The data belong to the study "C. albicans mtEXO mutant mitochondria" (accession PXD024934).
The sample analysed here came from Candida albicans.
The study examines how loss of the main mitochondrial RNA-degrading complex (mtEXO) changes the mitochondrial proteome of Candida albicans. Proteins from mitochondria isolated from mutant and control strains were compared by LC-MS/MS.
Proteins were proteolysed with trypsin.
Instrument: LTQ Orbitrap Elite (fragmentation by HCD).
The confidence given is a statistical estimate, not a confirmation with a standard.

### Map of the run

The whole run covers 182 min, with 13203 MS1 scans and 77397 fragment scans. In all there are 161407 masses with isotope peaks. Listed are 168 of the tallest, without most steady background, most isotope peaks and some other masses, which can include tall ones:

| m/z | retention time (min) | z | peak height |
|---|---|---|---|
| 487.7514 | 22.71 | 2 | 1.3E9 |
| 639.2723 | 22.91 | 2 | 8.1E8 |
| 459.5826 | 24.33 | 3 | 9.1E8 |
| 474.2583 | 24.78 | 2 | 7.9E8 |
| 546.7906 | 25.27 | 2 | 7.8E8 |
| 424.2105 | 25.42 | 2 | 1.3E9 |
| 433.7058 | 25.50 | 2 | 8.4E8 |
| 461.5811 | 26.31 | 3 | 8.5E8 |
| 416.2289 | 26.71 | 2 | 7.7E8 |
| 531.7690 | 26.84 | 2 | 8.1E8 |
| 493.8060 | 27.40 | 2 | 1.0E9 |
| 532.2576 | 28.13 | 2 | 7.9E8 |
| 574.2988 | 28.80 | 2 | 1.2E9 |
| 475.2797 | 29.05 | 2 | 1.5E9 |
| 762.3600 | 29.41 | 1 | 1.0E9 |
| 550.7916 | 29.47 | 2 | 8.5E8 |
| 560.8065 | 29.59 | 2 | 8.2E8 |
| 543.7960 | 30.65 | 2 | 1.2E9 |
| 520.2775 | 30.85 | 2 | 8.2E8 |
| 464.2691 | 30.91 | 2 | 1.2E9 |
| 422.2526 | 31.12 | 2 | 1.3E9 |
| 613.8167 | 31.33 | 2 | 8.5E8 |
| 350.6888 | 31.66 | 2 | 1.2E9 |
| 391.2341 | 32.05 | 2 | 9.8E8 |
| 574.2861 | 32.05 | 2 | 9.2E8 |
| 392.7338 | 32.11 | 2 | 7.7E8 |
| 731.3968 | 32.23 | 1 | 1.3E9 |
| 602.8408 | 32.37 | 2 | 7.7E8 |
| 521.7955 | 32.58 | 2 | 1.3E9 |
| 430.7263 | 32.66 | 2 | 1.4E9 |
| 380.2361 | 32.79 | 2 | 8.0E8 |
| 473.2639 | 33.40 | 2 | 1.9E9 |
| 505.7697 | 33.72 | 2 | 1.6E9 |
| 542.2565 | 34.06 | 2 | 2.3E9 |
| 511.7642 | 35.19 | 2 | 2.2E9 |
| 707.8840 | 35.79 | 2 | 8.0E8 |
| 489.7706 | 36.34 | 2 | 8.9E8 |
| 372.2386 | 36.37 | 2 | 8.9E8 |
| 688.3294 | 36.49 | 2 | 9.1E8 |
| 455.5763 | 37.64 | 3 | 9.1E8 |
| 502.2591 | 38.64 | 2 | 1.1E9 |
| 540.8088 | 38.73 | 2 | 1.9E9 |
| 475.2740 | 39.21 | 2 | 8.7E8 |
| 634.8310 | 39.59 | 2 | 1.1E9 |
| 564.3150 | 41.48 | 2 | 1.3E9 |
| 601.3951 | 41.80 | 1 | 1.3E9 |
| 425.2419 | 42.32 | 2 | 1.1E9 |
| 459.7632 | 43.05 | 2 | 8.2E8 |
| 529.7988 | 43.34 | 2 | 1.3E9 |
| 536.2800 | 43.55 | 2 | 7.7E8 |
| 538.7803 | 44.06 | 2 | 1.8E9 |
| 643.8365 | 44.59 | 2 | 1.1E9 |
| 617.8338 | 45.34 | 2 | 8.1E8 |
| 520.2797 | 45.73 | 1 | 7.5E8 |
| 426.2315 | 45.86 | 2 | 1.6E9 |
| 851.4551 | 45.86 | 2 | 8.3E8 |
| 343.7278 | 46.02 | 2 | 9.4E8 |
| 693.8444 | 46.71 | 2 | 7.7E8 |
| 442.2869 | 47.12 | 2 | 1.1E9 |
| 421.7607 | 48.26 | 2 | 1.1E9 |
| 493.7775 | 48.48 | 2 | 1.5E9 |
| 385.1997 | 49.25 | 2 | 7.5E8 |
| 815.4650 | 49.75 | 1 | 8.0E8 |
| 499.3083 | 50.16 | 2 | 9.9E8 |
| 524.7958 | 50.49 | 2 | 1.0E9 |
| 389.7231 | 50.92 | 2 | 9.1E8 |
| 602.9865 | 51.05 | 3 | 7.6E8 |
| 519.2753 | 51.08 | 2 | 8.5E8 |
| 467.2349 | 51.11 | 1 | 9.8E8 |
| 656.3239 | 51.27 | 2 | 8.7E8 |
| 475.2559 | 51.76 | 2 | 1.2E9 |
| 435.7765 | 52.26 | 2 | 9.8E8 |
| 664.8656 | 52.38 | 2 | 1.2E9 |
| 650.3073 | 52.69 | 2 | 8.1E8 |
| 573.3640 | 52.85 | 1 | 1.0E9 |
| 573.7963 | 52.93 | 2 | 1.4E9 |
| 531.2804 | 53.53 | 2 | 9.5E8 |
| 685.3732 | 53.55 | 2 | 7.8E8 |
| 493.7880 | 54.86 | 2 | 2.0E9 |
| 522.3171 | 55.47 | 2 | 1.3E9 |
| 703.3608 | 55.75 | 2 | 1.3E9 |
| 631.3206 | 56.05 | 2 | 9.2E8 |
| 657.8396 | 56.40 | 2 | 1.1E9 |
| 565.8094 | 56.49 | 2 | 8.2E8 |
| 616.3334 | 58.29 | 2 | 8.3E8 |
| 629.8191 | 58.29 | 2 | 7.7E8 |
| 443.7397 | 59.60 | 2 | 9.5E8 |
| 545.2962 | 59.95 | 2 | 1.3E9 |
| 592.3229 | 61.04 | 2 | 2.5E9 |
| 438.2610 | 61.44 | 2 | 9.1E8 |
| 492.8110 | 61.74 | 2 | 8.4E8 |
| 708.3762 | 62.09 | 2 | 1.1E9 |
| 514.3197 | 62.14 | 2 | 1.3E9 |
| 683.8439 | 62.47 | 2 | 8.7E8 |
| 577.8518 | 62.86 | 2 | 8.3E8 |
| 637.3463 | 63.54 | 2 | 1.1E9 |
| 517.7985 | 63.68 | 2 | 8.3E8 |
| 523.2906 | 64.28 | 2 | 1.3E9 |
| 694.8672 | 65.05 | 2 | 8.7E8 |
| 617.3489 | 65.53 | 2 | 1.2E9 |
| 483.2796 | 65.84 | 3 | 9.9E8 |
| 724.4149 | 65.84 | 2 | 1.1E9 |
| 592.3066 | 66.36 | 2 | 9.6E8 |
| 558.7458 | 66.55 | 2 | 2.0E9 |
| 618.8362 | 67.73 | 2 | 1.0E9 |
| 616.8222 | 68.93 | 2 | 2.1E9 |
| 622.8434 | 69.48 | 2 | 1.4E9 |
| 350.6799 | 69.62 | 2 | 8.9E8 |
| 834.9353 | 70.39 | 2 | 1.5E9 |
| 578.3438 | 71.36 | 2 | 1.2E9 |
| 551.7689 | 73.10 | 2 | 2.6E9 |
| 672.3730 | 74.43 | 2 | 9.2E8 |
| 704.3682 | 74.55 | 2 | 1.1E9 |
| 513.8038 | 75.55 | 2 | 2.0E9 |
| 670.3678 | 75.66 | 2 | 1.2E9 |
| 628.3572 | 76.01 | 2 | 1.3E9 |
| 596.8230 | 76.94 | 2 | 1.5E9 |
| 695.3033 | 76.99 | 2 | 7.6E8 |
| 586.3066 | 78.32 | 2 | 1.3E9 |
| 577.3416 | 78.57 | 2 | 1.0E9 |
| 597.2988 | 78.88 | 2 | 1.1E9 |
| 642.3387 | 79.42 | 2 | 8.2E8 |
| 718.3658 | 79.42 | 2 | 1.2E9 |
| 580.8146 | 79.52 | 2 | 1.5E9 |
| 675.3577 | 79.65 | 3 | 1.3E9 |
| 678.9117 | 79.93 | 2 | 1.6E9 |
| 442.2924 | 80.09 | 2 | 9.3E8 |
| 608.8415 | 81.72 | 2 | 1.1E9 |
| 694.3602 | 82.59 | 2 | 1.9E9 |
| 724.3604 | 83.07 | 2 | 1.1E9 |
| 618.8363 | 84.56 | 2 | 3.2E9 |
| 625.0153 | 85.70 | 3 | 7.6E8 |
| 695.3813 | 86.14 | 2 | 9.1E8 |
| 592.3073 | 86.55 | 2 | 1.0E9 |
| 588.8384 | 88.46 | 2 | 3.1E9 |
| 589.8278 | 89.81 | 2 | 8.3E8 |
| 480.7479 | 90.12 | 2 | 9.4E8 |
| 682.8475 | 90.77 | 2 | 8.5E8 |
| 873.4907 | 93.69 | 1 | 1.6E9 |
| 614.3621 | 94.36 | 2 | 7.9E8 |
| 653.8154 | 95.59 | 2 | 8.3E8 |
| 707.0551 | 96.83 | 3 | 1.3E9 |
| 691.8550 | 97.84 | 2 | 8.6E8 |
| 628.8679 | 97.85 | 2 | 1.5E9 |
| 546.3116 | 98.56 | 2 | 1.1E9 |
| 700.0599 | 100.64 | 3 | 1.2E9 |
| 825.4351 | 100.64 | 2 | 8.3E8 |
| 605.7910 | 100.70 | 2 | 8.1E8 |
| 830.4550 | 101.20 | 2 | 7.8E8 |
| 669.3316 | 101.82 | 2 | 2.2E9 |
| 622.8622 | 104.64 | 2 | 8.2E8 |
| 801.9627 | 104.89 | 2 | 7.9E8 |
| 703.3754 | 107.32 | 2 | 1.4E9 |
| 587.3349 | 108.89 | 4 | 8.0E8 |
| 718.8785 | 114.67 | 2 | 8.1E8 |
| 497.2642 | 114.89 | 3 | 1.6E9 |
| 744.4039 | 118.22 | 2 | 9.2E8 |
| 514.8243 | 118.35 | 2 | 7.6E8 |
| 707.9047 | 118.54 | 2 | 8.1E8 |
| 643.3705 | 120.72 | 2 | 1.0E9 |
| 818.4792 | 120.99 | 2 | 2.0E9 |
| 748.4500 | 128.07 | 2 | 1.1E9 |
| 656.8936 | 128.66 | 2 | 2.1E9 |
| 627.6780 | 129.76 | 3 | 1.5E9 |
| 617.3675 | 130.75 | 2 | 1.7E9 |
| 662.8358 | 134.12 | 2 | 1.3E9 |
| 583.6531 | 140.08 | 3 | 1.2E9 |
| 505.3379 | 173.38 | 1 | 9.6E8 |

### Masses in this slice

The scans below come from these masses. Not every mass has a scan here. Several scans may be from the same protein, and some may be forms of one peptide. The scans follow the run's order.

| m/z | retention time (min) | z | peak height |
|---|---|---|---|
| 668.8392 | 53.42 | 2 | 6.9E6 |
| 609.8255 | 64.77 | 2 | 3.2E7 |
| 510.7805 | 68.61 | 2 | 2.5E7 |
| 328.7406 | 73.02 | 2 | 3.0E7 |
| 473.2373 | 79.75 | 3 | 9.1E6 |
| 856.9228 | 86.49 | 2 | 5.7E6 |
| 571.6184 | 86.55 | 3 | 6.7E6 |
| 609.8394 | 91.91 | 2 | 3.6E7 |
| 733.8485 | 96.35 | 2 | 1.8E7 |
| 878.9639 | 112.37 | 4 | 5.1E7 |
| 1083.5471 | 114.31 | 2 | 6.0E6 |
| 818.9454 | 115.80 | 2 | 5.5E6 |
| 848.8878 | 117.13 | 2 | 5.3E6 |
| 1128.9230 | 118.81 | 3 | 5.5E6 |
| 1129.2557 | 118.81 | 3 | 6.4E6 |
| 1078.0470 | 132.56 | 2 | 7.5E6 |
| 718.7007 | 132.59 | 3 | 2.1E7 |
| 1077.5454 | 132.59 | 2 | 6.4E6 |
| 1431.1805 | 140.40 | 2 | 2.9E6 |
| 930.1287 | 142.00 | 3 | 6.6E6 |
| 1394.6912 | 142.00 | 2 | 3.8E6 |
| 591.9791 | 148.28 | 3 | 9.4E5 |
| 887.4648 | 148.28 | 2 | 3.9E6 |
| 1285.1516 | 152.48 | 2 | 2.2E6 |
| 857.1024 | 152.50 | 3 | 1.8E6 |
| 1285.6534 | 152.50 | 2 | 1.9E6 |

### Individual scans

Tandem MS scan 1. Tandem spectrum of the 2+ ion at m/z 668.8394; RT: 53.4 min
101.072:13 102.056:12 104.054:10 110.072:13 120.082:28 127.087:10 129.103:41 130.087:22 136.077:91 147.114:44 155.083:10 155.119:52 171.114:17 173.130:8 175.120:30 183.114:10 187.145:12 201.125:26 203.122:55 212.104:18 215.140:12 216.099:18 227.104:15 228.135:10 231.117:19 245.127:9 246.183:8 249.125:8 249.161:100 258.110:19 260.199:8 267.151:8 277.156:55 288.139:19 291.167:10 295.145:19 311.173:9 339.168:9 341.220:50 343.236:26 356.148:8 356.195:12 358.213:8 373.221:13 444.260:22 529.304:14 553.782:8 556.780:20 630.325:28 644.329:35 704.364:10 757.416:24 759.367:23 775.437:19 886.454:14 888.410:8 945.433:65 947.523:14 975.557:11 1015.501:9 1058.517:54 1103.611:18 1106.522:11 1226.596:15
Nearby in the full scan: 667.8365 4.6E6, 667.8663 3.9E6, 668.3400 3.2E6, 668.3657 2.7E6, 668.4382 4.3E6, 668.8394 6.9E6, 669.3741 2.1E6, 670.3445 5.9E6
Top candidate: unidentified

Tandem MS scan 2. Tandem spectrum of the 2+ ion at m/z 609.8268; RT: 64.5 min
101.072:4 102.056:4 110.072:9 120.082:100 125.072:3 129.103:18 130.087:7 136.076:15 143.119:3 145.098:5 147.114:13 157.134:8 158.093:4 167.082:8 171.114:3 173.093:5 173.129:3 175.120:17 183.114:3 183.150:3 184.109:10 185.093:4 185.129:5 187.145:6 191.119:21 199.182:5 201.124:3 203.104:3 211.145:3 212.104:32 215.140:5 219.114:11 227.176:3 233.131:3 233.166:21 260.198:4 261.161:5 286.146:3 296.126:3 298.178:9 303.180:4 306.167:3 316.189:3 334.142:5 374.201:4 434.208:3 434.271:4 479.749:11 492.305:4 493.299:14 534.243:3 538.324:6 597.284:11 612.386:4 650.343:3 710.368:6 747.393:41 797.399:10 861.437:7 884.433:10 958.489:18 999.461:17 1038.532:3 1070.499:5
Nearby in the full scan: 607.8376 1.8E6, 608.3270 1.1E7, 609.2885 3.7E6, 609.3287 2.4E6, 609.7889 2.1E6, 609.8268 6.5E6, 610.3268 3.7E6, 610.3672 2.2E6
Top candidate: LFPNPSESSLK - very high, 99%
From: Arp2/3 complex 34 kDa subunit (ARC35, Q5AA47)
What each peak is:
147.11  y1
260.20  y2
650.34  y6
747.39  y7
374.20  y7++
861.44  y8
958.49  y9
479.75  y9++
261.16  b2
129.10  y1-H2O
130.09  y1-NH3
233.17  a2
102.06  imm(E)
120.08  imm(F)

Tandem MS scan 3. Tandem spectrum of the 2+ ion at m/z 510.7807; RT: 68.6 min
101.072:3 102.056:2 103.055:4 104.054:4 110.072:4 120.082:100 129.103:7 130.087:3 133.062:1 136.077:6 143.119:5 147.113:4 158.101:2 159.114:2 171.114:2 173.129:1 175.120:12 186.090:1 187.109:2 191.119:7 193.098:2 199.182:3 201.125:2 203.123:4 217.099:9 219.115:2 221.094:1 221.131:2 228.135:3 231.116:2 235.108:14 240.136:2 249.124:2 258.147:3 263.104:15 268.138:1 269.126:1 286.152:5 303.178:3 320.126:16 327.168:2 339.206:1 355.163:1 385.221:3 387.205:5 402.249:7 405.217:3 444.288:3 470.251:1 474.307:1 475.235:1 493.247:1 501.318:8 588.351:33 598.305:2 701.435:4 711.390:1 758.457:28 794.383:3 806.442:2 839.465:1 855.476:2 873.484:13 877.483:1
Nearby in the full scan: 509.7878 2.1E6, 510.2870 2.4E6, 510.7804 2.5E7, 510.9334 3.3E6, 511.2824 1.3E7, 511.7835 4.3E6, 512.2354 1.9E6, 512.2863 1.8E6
Top candidate: FDGLSVVQR - very high, 99%
From: Uncharacterized protein (CAALFM_C303080WA, Q5AEG3)
What each peak is:
175.12  y1
303.18  y2
402.25  y3
501.32  y4
588.35  y5
701.44  y6
758.46  y7
873.48  y8
263.10  b2
320.13  b3
286.15  y2-NH3
385.22  y3-NH3
855.48  y8-H2O
235.11  a2
143.12  internal-GL-CO
159.11  internal-SV-CO
171.11  internal-GL
173.13  internal-LS-CO
187.11  internal-SV
201.13  internal-LS
228.14  internal-VQ
240.14  internal-GLS-H2O
258.15  internal-GLS
101.07  imm(Q)
120.08  imm(F)

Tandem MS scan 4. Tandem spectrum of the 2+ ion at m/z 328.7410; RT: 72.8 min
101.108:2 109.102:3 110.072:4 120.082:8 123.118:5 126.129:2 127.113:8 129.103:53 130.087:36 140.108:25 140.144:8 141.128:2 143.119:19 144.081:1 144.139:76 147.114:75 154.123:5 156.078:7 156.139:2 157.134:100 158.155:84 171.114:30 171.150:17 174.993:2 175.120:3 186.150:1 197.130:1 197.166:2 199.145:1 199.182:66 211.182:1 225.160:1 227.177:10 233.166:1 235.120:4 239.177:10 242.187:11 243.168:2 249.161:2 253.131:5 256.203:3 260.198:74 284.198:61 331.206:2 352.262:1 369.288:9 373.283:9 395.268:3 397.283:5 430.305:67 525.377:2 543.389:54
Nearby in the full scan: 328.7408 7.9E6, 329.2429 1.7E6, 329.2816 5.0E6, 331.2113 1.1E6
Top candidate: no reliable match

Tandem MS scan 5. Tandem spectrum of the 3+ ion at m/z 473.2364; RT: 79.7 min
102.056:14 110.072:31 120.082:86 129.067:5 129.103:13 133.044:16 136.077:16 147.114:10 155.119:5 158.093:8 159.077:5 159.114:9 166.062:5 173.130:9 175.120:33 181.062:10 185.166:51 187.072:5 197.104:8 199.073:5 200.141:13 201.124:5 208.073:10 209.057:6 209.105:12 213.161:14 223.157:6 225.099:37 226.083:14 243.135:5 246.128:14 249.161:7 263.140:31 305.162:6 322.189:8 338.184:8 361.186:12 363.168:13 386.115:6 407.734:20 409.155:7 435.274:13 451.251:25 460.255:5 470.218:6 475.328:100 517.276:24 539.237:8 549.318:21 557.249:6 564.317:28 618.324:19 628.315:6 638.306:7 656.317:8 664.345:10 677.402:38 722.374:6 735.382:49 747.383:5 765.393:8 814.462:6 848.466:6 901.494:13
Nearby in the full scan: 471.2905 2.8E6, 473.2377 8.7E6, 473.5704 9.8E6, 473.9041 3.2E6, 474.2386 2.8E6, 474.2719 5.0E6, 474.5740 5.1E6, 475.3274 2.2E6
Top candidate: ENC[Carbamidomethyl]ISHIELFR - very high, 99%
From: Arp2/3 complex 34 kDa subunit (ARC35, Q5AA47)
What each peak is:
175.12  y1
322.19  y2
435.27  y3
564.32  y4
677.40  y5
814.46  y6
407.73  y6++
901.49  y7
451.25  y7++
158.09  y1-NH3
305.16  y2-NH3
226.08  b2-H2O
386.12  b3-H2O
102.06  a1
338.18  internal-ISH
110.07  imm(H)
120.08  imm(F)
133.04  imm(C(cam))

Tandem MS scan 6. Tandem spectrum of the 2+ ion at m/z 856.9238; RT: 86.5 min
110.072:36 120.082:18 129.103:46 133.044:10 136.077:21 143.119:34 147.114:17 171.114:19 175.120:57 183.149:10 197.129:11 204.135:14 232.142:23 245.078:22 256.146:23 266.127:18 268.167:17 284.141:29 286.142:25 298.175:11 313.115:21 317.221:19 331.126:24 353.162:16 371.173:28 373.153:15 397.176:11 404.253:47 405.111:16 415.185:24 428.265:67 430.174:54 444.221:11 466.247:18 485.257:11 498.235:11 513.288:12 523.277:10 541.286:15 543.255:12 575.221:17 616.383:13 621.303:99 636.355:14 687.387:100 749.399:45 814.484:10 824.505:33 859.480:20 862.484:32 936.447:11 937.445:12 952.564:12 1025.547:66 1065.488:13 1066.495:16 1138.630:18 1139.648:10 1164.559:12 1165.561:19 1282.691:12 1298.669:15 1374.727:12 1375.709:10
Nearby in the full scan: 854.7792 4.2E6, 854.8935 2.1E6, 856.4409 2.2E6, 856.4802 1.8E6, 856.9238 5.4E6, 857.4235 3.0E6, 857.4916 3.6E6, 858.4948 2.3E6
Top candidate: GIDEC[Carbamidomethyl]IYLKPSFDR - very high, 99%
From: Arp2/3 complex 34 kDa subunit (ARC35, Q5AA47)
What each peak is:
175.12  y1
621.30  y5
749.40  y6
862.48  y7
1025.55  y8
1138.63  y9
1298.67  y10
171.11  b2
286.14  b3
415.19  b4
575.22  b5
397.18  b4-H2O
143.12  a2
405.11  internal-DEC[Carbamidomethyl]
120.08  imm(F)
133.04  imm(C(cam))
136.08  imm(Y)
Further peaks fit a co-eluting peptide: ETTTLVESYELPDGR, charge 2, m/z 855.42; its peaks: y2 232.14, y4 444.22, y8 936.45, y9 1065.49, y10 1164.56

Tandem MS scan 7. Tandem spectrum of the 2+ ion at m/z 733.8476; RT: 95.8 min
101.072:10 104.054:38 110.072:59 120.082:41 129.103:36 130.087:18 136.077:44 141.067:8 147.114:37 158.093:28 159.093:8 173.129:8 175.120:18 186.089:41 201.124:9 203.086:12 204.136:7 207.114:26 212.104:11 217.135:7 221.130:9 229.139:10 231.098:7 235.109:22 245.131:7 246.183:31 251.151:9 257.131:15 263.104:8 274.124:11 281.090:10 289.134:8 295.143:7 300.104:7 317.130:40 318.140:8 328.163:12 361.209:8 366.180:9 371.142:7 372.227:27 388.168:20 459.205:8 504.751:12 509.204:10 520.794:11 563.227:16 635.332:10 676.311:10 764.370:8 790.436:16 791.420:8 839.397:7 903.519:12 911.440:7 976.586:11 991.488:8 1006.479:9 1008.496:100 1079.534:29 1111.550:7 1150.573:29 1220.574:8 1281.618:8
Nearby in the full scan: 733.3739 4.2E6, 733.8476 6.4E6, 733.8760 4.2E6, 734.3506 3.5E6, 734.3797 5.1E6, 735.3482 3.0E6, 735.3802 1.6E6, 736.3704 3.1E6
Top candidate: NAMAAPFEQAFNR - very high, 99%
From: Arp2/3 complex 34 kDa subunit (ARC35, Q5AA47)
What each peak is:
175.12  y1
635.33  y5
764.37  y6
911.44  y7
1008.50  y8
504.75  y8++
1079.53  y9
1150.57  y10
1281.62  y11
186.09  b2
317.13  b3
388.17  b4
459.21  b5
300.10  b3-NH3
371.14  b4-NH3
158.09  a2
289.13  a3
203.09  internal-AM
217.14  internal-PF-CO
245.13  internal-PF
274.12  internal-AMA
101.07  imm(Q)
104.05  imm(M)
120.08  imm(F)

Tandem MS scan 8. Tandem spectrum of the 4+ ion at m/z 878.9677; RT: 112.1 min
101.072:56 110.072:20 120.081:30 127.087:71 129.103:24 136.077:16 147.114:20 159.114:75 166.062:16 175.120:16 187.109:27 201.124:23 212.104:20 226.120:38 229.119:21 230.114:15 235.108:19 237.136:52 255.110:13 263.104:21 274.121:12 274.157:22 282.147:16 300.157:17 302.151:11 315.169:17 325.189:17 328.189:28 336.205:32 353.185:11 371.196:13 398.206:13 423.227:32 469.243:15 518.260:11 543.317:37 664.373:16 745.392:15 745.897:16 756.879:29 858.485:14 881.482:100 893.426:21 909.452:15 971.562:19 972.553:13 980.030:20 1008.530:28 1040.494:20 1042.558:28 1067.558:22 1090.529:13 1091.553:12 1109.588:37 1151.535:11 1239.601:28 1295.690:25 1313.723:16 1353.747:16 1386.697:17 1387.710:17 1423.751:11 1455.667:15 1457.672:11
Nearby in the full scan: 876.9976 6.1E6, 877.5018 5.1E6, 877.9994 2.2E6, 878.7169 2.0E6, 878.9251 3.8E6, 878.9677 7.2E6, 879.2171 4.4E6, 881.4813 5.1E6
Top candidate: SVQTAPQVLYSHIEPPLDIQSVTTTTNTTNKK at M+1 - high, 90%
From: Arp2/3 complex 34 kDa subunit (ARC35, Q5AA47)
What each peak is:
147.11  y1
1008.53  y9
1109.59  y10
1295.69  y12
1423.75  y13
980.03  y18++
187.11  b2
315.17  b3
129.10  y1-H2O
398.21  b4-H2O
469.24  b5-H2O
159.11  a2
325.19  internal-PQV
423.23  internal-PPLD
664.37  internal-PPLDIQ
101.07  imm(Q)
110.07  imm(H)
136.08  imm(Y)

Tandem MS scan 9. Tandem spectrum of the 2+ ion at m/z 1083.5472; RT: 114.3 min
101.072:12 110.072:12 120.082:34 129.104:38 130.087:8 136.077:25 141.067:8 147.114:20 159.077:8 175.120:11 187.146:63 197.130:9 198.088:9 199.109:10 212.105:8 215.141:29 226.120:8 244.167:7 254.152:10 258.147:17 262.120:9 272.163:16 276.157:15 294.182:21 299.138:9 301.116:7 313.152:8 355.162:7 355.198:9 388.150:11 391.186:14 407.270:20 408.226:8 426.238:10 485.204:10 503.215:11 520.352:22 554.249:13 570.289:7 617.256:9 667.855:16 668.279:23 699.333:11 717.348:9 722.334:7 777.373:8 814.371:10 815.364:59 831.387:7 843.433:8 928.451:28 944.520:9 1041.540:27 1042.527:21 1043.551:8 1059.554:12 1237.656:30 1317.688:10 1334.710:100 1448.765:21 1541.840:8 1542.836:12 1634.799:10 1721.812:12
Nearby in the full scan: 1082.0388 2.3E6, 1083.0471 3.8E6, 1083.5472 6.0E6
Top candidate: TIGTASGENPPVLIFNYDEK at M+1 - very high, 99%
From: Uncharacterized protein (CAALFM_C303080WA, Q5AEG3)
What each peak is:
147.11  y1
276.16  y2
391.19  y3
554.25  y4
815.36  y6
1041.54  y8
1334.71  y11
667.86  y11++
1448.77  y12
1634.80  y14
215.14  b2
272.16  b3
717.35  b8
831.39  b9
928.45  b10
1237.66  b13
129.10  y1-H2O
130.09  y1-NH3
258.15  y2-H2O
1317.69  y11-NH3
197.13  b2-H2O
254.15  b3-H2O
355.20  b4-H2O
426.24  b5-H2O
570.29  b7-H2O
699.33  b8-H2O
814.37  b9-NH3
187.15  a2
244.17  a3
141.07  internal-GT-H2O
159.08  internal-GT
212.11  internal-NP
262.12  internal-FN
294.18  internal-PPV
301.12  internal-GEN
388.15  internal-SGEN
407.27  internal-PPVL
408.23  internal-NPPV
520.35  internal-PPVLI
120.08  imm(F)
136.08  imm(Y)

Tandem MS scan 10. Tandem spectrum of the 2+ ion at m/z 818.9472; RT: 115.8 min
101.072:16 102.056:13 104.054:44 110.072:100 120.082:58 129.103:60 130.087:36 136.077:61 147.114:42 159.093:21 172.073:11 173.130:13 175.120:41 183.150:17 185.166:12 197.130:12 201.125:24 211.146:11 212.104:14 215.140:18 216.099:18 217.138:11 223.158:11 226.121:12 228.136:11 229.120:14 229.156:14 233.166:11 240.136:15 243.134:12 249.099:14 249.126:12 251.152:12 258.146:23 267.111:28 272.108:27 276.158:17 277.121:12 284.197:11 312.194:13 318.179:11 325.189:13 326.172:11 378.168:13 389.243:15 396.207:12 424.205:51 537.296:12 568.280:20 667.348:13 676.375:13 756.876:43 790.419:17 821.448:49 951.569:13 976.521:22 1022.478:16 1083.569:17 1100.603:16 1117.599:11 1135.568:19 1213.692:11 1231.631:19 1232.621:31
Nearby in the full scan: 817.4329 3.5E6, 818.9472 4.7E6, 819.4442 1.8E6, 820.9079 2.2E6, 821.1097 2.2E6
Top candidate: [Acetyl]-MLHIEQNNLLIEK - very high, 99%
From: Arp2/3 complex 34 kDa subunit (ARC35, Q5AA47)
What each peak is:
147.11  y1
276.16  y2
389.24  y3
1100.60  y9
1213.69  y10
424.21  b3
537.30  b4
1022.48  b8
1135.57  b9
568.28  b9++
129.10  y1-H2O
130.09  y1-NH3
258.15  y2-H2O
1083.57  y9-NH3
1231.63  b10-NH3
396.21  a3
101.07  imm(Q)
102.06  imm(E)
104.05  imm(M)
110.07  imm(H)

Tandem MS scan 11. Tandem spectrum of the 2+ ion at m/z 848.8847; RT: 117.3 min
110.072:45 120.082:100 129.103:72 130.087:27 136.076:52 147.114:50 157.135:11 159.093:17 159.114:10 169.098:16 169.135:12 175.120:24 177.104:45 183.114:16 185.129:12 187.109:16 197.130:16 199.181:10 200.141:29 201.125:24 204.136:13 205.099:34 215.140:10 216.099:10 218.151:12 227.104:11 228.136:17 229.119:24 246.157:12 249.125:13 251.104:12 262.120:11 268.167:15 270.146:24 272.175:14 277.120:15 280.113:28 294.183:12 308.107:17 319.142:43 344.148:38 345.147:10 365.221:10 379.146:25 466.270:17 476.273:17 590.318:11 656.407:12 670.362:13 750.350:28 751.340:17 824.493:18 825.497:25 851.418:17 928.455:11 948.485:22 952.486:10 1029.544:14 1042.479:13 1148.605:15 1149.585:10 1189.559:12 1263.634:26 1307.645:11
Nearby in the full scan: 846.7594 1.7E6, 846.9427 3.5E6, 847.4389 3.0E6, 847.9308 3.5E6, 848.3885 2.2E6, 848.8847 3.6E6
Top candidate: IDDYFNEEGFTFAK at M+1 - very high, 99%
From: Uncharacterized protein (CAALFM_C303080WA, Q5AEG3)
What each peak is:
147.11  y1
218.15  y2
365.22  y3
466.27  y4
670.36  y6
928.46  y8
1042.48  y9
1189.56  y10
229.12  b2
344.15  b3
129.10  y1-H2O
130.09  y1-NH3
200.14  y2-H2O
201.13  a2
120.08  imm(F)
136.08  imm(Y)

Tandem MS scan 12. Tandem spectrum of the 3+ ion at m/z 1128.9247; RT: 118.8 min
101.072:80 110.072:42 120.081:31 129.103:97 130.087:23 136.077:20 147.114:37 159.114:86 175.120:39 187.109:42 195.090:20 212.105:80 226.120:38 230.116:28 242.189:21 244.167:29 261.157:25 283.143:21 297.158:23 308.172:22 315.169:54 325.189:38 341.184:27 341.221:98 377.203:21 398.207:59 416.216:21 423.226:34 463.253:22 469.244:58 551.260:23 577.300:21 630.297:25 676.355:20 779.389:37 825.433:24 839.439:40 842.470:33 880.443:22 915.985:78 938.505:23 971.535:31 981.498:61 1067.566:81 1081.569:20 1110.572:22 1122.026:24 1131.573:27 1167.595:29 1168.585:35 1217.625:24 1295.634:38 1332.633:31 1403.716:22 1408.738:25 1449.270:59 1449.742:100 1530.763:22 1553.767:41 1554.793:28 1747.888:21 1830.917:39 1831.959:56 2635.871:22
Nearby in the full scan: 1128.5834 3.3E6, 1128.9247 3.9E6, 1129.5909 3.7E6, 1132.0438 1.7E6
Top candidate: SVQTAPQVLYSHIEPPLDIQSVTTTTNTTNK at M+1 - moderate, 75% or SVQTAPQ[Deamidated]VLYSHIEPPLDIQSVTTTTNTTNK - very low, 25%
A deamidated peptide is hard to tell from a heavier isotope of the unmodified one.
From: Arp2/3 complex 34 kDa subunit (ARC35, Q5AA47)
What each peak is under the best match:
147.11  y1
261.16  y2
463.25  y4
577.30  y5
779.39  y7
880.44  y8
981.50  y9
1167.60  y11
1295.63  y12
1408.74  y13
915.99  y17++
1449.27  y26++
187.11  b2
315.17  b3
416.22  b4
1747.89  b16
129.10  y1-H2O
130.09  y1-NH3
297.16  b3-H2O
398.21  b4-H2O
469.24  b5-H2O
1553.77  b29-NH3++
159.11  a2
212.11  internal-QT-H2O
226.12  internal-PQ
230.12  internal-QT
325.19  internal-PQV
341.22  internal-QVL
423.23  internal-PPLD
101.07  imm(Q)
110.07  imm(H)
136.08  imm(Y)

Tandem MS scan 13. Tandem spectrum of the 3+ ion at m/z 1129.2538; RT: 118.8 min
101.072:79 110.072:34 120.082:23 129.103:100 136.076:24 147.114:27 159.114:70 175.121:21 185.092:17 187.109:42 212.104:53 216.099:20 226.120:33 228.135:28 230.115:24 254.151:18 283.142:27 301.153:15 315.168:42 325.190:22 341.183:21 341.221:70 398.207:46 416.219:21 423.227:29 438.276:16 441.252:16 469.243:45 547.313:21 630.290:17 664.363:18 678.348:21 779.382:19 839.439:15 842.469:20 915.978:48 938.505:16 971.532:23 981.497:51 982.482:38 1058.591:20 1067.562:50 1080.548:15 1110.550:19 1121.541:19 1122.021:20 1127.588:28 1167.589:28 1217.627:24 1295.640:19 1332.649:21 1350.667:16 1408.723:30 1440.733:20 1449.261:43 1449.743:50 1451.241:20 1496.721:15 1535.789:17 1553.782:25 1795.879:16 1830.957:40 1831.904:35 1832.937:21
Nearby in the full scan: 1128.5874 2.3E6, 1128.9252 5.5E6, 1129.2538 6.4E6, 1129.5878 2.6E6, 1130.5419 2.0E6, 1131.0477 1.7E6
Top candidate: SVQTAPQVLYSHIEPPLDIQSVTTTTNTTNK at M+2 - high, 85%
From: Arp2/3 complex 34 kDa subunit (ARC35, Q5AA47)
What each peak is:
147.11  y1
678.35  y6
779.38  y7
981.50  y9
1080.55  y10
1167.59  y11
1295.64  y12
1408.72  y13
1830.96  y17
915.98  y17++
1449.26  y26++
187.11  b2
315.17  b3
416.22  b4
1553.78  b14
129.10  y1-H2O
1440.73  y26-NH3++
398.21  b4-H2O
469.24  b5-H2O
1535.79  b14-H2O
159.11  a2
283.14  internal-QTA-H2O
301.15  internal-QTA
325.19  internal-PQV
341.22  internal-QVL
423.23  internal-PPLD
438.28  internal-PQVL
101.07  imm(Q)
110.07  imm(H)
136.08  imm(Y)

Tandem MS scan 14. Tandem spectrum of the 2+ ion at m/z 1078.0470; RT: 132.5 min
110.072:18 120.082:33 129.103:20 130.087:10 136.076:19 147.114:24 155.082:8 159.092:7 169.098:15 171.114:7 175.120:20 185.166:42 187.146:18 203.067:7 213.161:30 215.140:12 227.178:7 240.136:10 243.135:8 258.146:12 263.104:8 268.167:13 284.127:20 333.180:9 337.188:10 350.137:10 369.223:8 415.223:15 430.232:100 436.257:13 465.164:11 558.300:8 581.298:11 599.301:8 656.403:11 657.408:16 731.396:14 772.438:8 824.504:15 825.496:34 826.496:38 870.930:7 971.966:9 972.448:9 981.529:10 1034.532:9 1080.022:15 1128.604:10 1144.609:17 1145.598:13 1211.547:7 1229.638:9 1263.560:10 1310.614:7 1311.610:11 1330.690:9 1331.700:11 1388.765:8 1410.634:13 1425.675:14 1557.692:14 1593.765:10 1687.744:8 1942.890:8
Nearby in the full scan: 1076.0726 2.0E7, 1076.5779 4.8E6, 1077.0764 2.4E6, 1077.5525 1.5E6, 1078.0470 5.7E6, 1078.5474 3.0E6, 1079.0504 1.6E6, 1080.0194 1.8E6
Top candidate: IVSDFDFTTFHLSTLPGEK at M+1 - very high, 99%
From: Arp2/3 complex 34 kDa subunit (ARC35, Q5AA47)
What each peak is:
147.11  y1
333.18  y3
430.23  y4
731.40  y7
981.53  y9
1128.60  y10
1229.64  y11
1330.69  y12
213.16  b2
415.22  b4
1310.61  b11
129.10  y1-H2O
130.09  y1-NH3
258.15  y2-H2O
1593.77  b14-H2O
185.17  a2
268.17  internal-LPG
284.13  internal-PGE
350.14  internal-SDF
465.16  internal-SDFD
110.07  imm(H)
120.08  imm(F)
1311.61  b11 isotope
1331.70  y12 isotope

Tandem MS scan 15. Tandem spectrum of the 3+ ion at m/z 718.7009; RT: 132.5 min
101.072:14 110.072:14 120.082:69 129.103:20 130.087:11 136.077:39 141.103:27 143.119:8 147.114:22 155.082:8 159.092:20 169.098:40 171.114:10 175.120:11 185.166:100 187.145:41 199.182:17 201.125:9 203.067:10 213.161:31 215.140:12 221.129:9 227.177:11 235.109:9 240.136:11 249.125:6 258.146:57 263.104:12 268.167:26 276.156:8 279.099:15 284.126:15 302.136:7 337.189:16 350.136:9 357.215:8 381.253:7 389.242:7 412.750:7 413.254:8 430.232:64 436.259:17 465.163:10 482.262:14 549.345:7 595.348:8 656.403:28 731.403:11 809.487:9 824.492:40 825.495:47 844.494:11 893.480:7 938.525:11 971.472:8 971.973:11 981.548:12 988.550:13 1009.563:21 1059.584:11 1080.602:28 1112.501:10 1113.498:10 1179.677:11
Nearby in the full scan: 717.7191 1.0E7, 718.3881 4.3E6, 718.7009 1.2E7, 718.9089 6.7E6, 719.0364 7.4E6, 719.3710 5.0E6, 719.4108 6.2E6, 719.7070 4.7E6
Top candidate: IVSDFDFTTFHLSTLPGEK - high, 90%
From: Arp2/3 complex 34 kDa subunit (ARC35, Q5AA47)
What each peak is:
147.11  y1
276.16  y2
430.23  y4
731.40  y7
981.55  y9
971.47  y17++
213.16  b2
129.10  y1-H2O
130.09  y1-NH3
258.15  y2-H2O
185.17  a2
268.17  internal-LPG
284.13  internal-PGE
302.14  internal-VSD
350.14  internal-SDF
465.16  internal-SDFD
110.07  imm(H)
120.08  imm(F)
971.97  y17++ isotope

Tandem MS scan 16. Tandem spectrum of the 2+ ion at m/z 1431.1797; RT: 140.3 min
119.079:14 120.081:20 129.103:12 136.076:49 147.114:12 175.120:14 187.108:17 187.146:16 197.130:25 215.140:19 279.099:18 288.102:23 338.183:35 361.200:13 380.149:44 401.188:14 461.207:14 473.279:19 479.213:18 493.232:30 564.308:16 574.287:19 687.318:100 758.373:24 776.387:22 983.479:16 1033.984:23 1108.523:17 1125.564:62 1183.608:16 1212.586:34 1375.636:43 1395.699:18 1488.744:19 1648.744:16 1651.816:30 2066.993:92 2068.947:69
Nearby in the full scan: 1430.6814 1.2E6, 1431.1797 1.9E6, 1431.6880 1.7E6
Top candidate: LTYDVTTPGTYC[Carbamidomethyl]IYSPLIDGYEYR at M+1 - high, 90%
From: Uncharacterized protein (CAALFM_C303080WA, Q5AEG3)
What each peak is:
175.12  y1
338.18  y2
687.32  y5
1125.56  y9
1488.74  y12
1033.98  y17++
215.14  b2
493.23  b4
1212.59  b11
197.13  b2-H2O
574.29  b5-H2O
776.39  b7-H2O
187.15  a2
279.10  internal-YD
380.15  internal-TYD
479.21  internal-TYDV
136.08  imm(Y)

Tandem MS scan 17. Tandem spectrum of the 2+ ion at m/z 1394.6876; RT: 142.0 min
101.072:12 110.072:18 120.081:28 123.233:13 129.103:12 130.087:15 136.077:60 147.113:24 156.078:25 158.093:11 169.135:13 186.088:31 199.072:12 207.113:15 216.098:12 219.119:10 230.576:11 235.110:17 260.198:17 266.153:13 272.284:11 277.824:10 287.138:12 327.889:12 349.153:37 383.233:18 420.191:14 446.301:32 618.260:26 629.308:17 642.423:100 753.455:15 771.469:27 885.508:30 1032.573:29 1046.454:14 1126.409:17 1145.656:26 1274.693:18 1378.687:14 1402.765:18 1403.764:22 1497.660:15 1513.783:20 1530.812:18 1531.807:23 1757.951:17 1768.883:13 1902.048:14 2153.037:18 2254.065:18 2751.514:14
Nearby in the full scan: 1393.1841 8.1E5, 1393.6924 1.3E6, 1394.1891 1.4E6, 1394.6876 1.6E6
Top candidate: YANANTYSEEIQQELFNEPVSVIK at M+2 - high, 85% or YANAN[Deamidated]TYSEEIQQELFNEPVSVIK at M+1 - very low, 10%
A deamidated peptide is hard to tell from a heavier isotope of the unmodified one.
From: Arp2/3 complex 34 kDa subunit (ARC35, Q5AA47)
What each peak is under the best match:
147.11  y1
260.20  y2
446.30  y4
642.42  y6
771.47  y7
885.51  y8
1032.57  y9
1145.66  y10
1274.69  y11
1402.77  y12
1530.81  y13
235.11  b2
349.15  b3
420.19  b4
129.10  y1-H2O
130.09  y1-NH3
753.46  y7-H2O
1513.78  y13-NH3
618.26  b6-NH3
207.11  a2
158.09  internal-AN-CO
186.09  internal-AN
216.10  internal-NT
287.14  internal-ANT
383.23  internal-PVSV
101.07  imm(Q)
120.08  imm(F)
136.08  imm(Y)
1403.76  y12 isotope
1531.81  y13 isotope

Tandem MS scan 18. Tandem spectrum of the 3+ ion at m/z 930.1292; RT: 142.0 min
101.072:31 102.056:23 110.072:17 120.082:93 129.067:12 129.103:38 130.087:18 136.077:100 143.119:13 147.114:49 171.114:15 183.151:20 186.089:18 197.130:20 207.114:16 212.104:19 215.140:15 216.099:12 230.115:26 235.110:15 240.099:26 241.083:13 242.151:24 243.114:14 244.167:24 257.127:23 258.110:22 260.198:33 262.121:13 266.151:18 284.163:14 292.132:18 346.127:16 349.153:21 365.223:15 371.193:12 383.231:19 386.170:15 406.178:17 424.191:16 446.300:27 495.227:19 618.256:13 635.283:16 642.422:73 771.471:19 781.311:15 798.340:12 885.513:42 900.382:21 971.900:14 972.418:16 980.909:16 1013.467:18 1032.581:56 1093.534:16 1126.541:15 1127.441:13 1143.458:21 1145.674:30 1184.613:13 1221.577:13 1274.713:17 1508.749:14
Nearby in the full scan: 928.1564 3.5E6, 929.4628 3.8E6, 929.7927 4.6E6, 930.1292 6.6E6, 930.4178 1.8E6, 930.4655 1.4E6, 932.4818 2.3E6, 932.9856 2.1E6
Top candidate: YANANTYSEEIQQELFNEPVSVIK at M+2 - very high, 98%
From: Arp2/3 complex 34 kDa subunit (ARC35, Q5AA47)
What each peak is:
147.11  y1
260.20  y2
446.30  y4
642.42  y6
771.47  y7
885.51  y8
1032.58  y9
1145.67  y10
1274.71  y11
235.11  b2
349.15  b3
635.28  b6
798.34  b7
1143.46  b10
129.10  y1-H2O
130.09  y1-NH3
215.14  y4-NH3++
618.26  b6-NH3
781.31  b7-NH3
207.11  a2
186.09  internal-AN
197.13  internal-PV
216.10  internal-NT
230.12  internal-QE-CO
240.10  internal-QE-H2O
242.15  internal-IQ
257.13  internal-QQ
258.11  internal-QE
262.12  internal-FN
266.15  internal-PVS-H2O
284.16  internal-PVS
346.13  internal-SEE
371.19  internal-EIQ
383.23  internal-PVSV
386.17  internal-QQE
101.07  imm(Q)
102.06  imm(E)
120.08  imm(F)
136.08  imm(Y)

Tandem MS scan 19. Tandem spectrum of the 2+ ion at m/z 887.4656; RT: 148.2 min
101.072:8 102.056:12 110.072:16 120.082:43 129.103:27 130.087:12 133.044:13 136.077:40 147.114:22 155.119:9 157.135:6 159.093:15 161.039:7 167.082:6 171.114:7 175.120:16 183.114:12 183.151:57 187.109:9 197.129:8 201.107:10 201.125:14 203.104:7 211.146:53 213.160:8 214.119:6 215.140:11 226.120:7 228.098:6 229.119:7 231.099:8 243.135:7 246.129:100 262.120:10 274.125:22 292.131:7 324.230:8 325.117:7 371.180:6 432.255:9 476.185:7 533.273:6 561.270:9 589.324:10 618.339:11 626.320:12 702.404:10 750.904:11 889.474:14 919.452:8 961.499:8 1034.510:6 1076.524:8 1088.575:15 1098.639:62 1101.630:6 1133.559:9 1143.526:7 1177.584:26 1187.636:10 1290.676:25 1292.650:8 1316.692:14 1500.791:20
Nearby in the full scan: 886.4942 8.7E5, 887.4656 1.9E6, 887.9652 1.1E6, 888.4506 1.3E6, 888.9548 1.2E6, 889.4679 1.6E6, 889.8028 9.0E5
Top candidate: C[Carbamidomethyl]IPIITDC[Carbamidomethyl]VIAELEK - very high, 99%
From: rRNA-processing protein (CAALFM_C503920CA, Q59MK3)
What each peak is:
147.11  y1
589.32  y5
702.40  y6
961.50  y8
1076.52  y9
1177.58  y10
1290.68  y11
1500.79  y13
750.90  y13++
274.13  b2
371.18  b3
129.10  y1-H2O
130.09  y1-NH3
133.04  a1
246.13  a2
324.23  internal-IPI
476.19  internal-TDC[Carbamidomethyl]V
102.06  imm(E)

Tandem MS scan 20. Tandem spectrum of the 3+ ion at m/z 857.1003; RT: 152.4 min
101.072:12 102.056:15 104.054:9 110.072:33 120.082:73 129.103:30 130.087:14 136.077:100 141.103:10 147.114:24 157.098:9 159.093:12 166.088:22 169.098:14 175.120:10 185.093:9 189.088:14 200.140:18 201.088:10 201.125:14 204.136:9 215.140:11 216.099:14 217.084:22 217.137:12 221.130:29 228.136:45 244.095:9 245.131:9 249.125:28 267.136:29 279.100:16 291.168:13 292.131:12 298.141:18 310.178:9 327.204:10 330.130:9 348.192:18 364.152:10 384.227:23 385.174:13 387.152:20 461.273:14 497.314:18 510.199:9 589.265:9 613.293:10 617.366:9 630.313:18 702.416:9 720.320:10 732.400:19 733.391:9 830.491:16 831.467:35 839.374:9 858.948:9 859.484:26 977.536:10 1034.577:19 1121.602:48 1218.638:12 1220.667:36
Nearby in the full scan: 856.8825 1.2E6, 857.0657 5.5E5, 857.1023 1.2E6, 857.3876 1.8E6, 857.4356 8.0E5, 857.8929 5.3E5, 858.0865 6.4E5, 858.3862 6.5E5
Top candidate: SDVTNLVINNEYYNVVDGVLGSGK - high, 90%
From: Uncharacterized protein (CAALFM_C303080WA, Q5AEG3)
What each peak is:
147.11  y1
204.14  y2
291.17  y3
348.19  y4
461.27  y5
617.37  y7
732.40  y8
831.47  y9
630.31  b6
129.10  y1-H2O
130.09  y1-NH3
166.09  y4-NH3++
385.17  b4-H2O
613.29  b6-NH3
327.20  internal-NLV
102.06  imm(E)
136.08  imm(Y)

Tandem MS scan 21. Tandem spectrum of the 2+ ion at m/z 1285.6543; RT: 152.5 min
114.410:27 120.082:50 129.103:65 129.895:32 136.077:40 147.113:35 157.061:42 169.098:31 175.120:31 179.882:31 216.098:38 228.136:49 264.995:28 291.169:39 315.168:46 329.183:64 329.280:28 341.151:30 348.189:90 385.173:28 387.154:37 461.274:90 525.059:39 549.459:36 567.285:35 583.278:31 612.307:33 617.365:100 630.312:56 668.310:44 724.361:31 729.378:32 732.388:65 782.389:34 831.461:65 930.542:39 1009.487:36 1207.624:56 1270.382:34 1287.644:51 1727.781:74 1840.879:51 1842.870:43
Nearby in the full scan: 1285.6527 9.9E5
Top candidate: SDVTNLVINNEYYNVVDGVLGSGK at M+1 - high, 85%
From: Uncharacterized protein (CAALFM_C303080WA, Q5AEG3)
What each peak is:
147.11  y1
291.17  y3
348.19  y4
461.27  y5
617.37  y7
732.39  y8
831.46  y9
930.54  y10
1207.62  y12
630.31  b6
729.38  b7
129.10  y1-H2O
385.17  b4-H2O
612.31  b6-H2O
216.10  internal-TN
228.14  internal-NL
315.17  internal-VTN
329.18  internal-TNL
136.08  imm(Y)

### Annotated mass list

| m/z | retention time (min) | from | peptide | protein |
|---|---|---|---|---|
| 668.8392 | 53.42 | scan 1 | unlabelled | - |
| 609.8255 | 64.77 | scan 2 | LFPNPSESSLK | ARC35 |
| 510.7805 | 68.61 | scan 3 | FDGLSVVQR | Uncharacterized protein (Q5AEG3) |
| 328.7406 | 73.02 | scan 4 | unlabelled | - |
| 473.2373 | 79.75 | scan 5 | ENC[Carbamidomethyl]ISHIELFR | ARC35 |
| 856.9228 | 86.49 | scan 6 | GIDEC[Carbamidomethyl]IYLKPSFDR | ARC35 |
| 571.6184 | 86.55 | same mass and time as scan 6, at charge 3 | GIDEC[Carbamidomethyl]IYLKPSFDR | ARC35 |
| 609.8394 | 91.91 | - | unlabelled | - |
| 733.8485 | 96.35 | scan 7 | NAMAAPFEQAFNR | ARC35 |
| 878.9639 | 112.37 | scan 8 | SVQTAPQVLYSHIEPPLDIQSVTTTTNTTNKK at M+1 | ARC35 |
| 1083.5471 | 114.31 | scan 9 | TIGTASGENPPVLIFNYDEK at M+1 | Uncharacterized protein (Q5AEG3) |
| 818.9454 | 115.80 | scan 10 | [Acetyl]-MLHIEQNNLLIEK | ARC35 |
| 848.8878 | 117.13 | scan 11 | IDDYFNEEGFTFAK at M+1 | Uncharacterized protein (Q5AEG3) |
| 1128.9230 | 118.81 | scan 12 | SVQTAPQVLYSHIEPPLDIQSVTTTTNTTNK at M+1 (uncertain) | ARC35 |
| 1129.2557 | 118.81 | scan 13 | SVQTAPQVLYSHIEPPLDIQSVTTTTNTTNK at M+2 | ARC35 |
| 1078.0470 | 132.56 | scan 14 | IVSDFDFTTFHLSTLPGEK at M+1 | ARC35 |
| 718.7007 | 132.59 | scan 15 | IVSDFDFTTFHLSTLPGEK | ARC35 |
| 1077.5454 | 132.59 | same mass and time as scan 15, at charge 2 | IVSDFDFTTFHLSTLPGEK | ARC35 |
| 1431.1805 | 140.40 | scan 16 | LTYDVTTPGTYC[Carbamidomethyl]IYSPLIDGYEYR at M+1 | Uncharacterized protein (Q5AEG3) |
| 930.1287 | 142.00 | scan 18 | YANANTYSEEIQQELFNEPVSVIK at M+2 | ARC35 |
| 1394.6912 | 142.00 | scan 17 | YANANTYSEEIQQELFNEPVSVIK at M+2 | ARC35 |
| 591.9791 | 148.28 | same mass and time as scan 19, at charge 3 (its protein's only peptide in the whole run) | C[Carbamidomethyl]IPIITDC[Carbamidomethyl]VIAELEK | rRNA-processing protein (Q59MK3) (rests on one peptide) |
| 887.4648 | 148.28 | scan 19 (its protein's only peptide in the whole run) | C[Carbamidomethyl]IPIITDC[Carbamidomethyl]VIAELEK | rRNA-processing protein (Q59MK3) (rests on one peptide) |
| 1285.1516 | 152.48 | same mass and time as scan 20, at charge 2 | SDVTNLVINNEYYNVVDGVLGSGK | Uncharacterized protein (Q5AEG3) |
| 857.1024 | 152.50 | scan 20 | SDVTNLVINNEYYNVVDGVLGSGK | Uncharacterized protein (Q5AEG3) |
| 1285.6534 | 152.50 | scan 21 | SDVTNLVINNEYYNVVDGVLGSGK at M+1 | Uncharacterized protein (Q5AEG3) |

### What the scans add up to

- Scans 2, 5, 6, 7, 8, 10, 12, 13, 14, 15, 17 and 18: 9 peptides of Arp2/3 complex 34 kDa subunit (ARC35, Q5AA47). These scans cover residues 1-13, 19-29, 34-52, 134-146, 154-177, 180-193, 225-256 and 277-287 of its 346 residues.
- Scans 3, 9, 11, 16, 20 and 21: 5 peptides of Uncharacterized protein (CAALFM_C303080WA, Q5AEG3). These scans cover residues 42-61, 78-91, 106-129 and 252-284 of its 416 residues.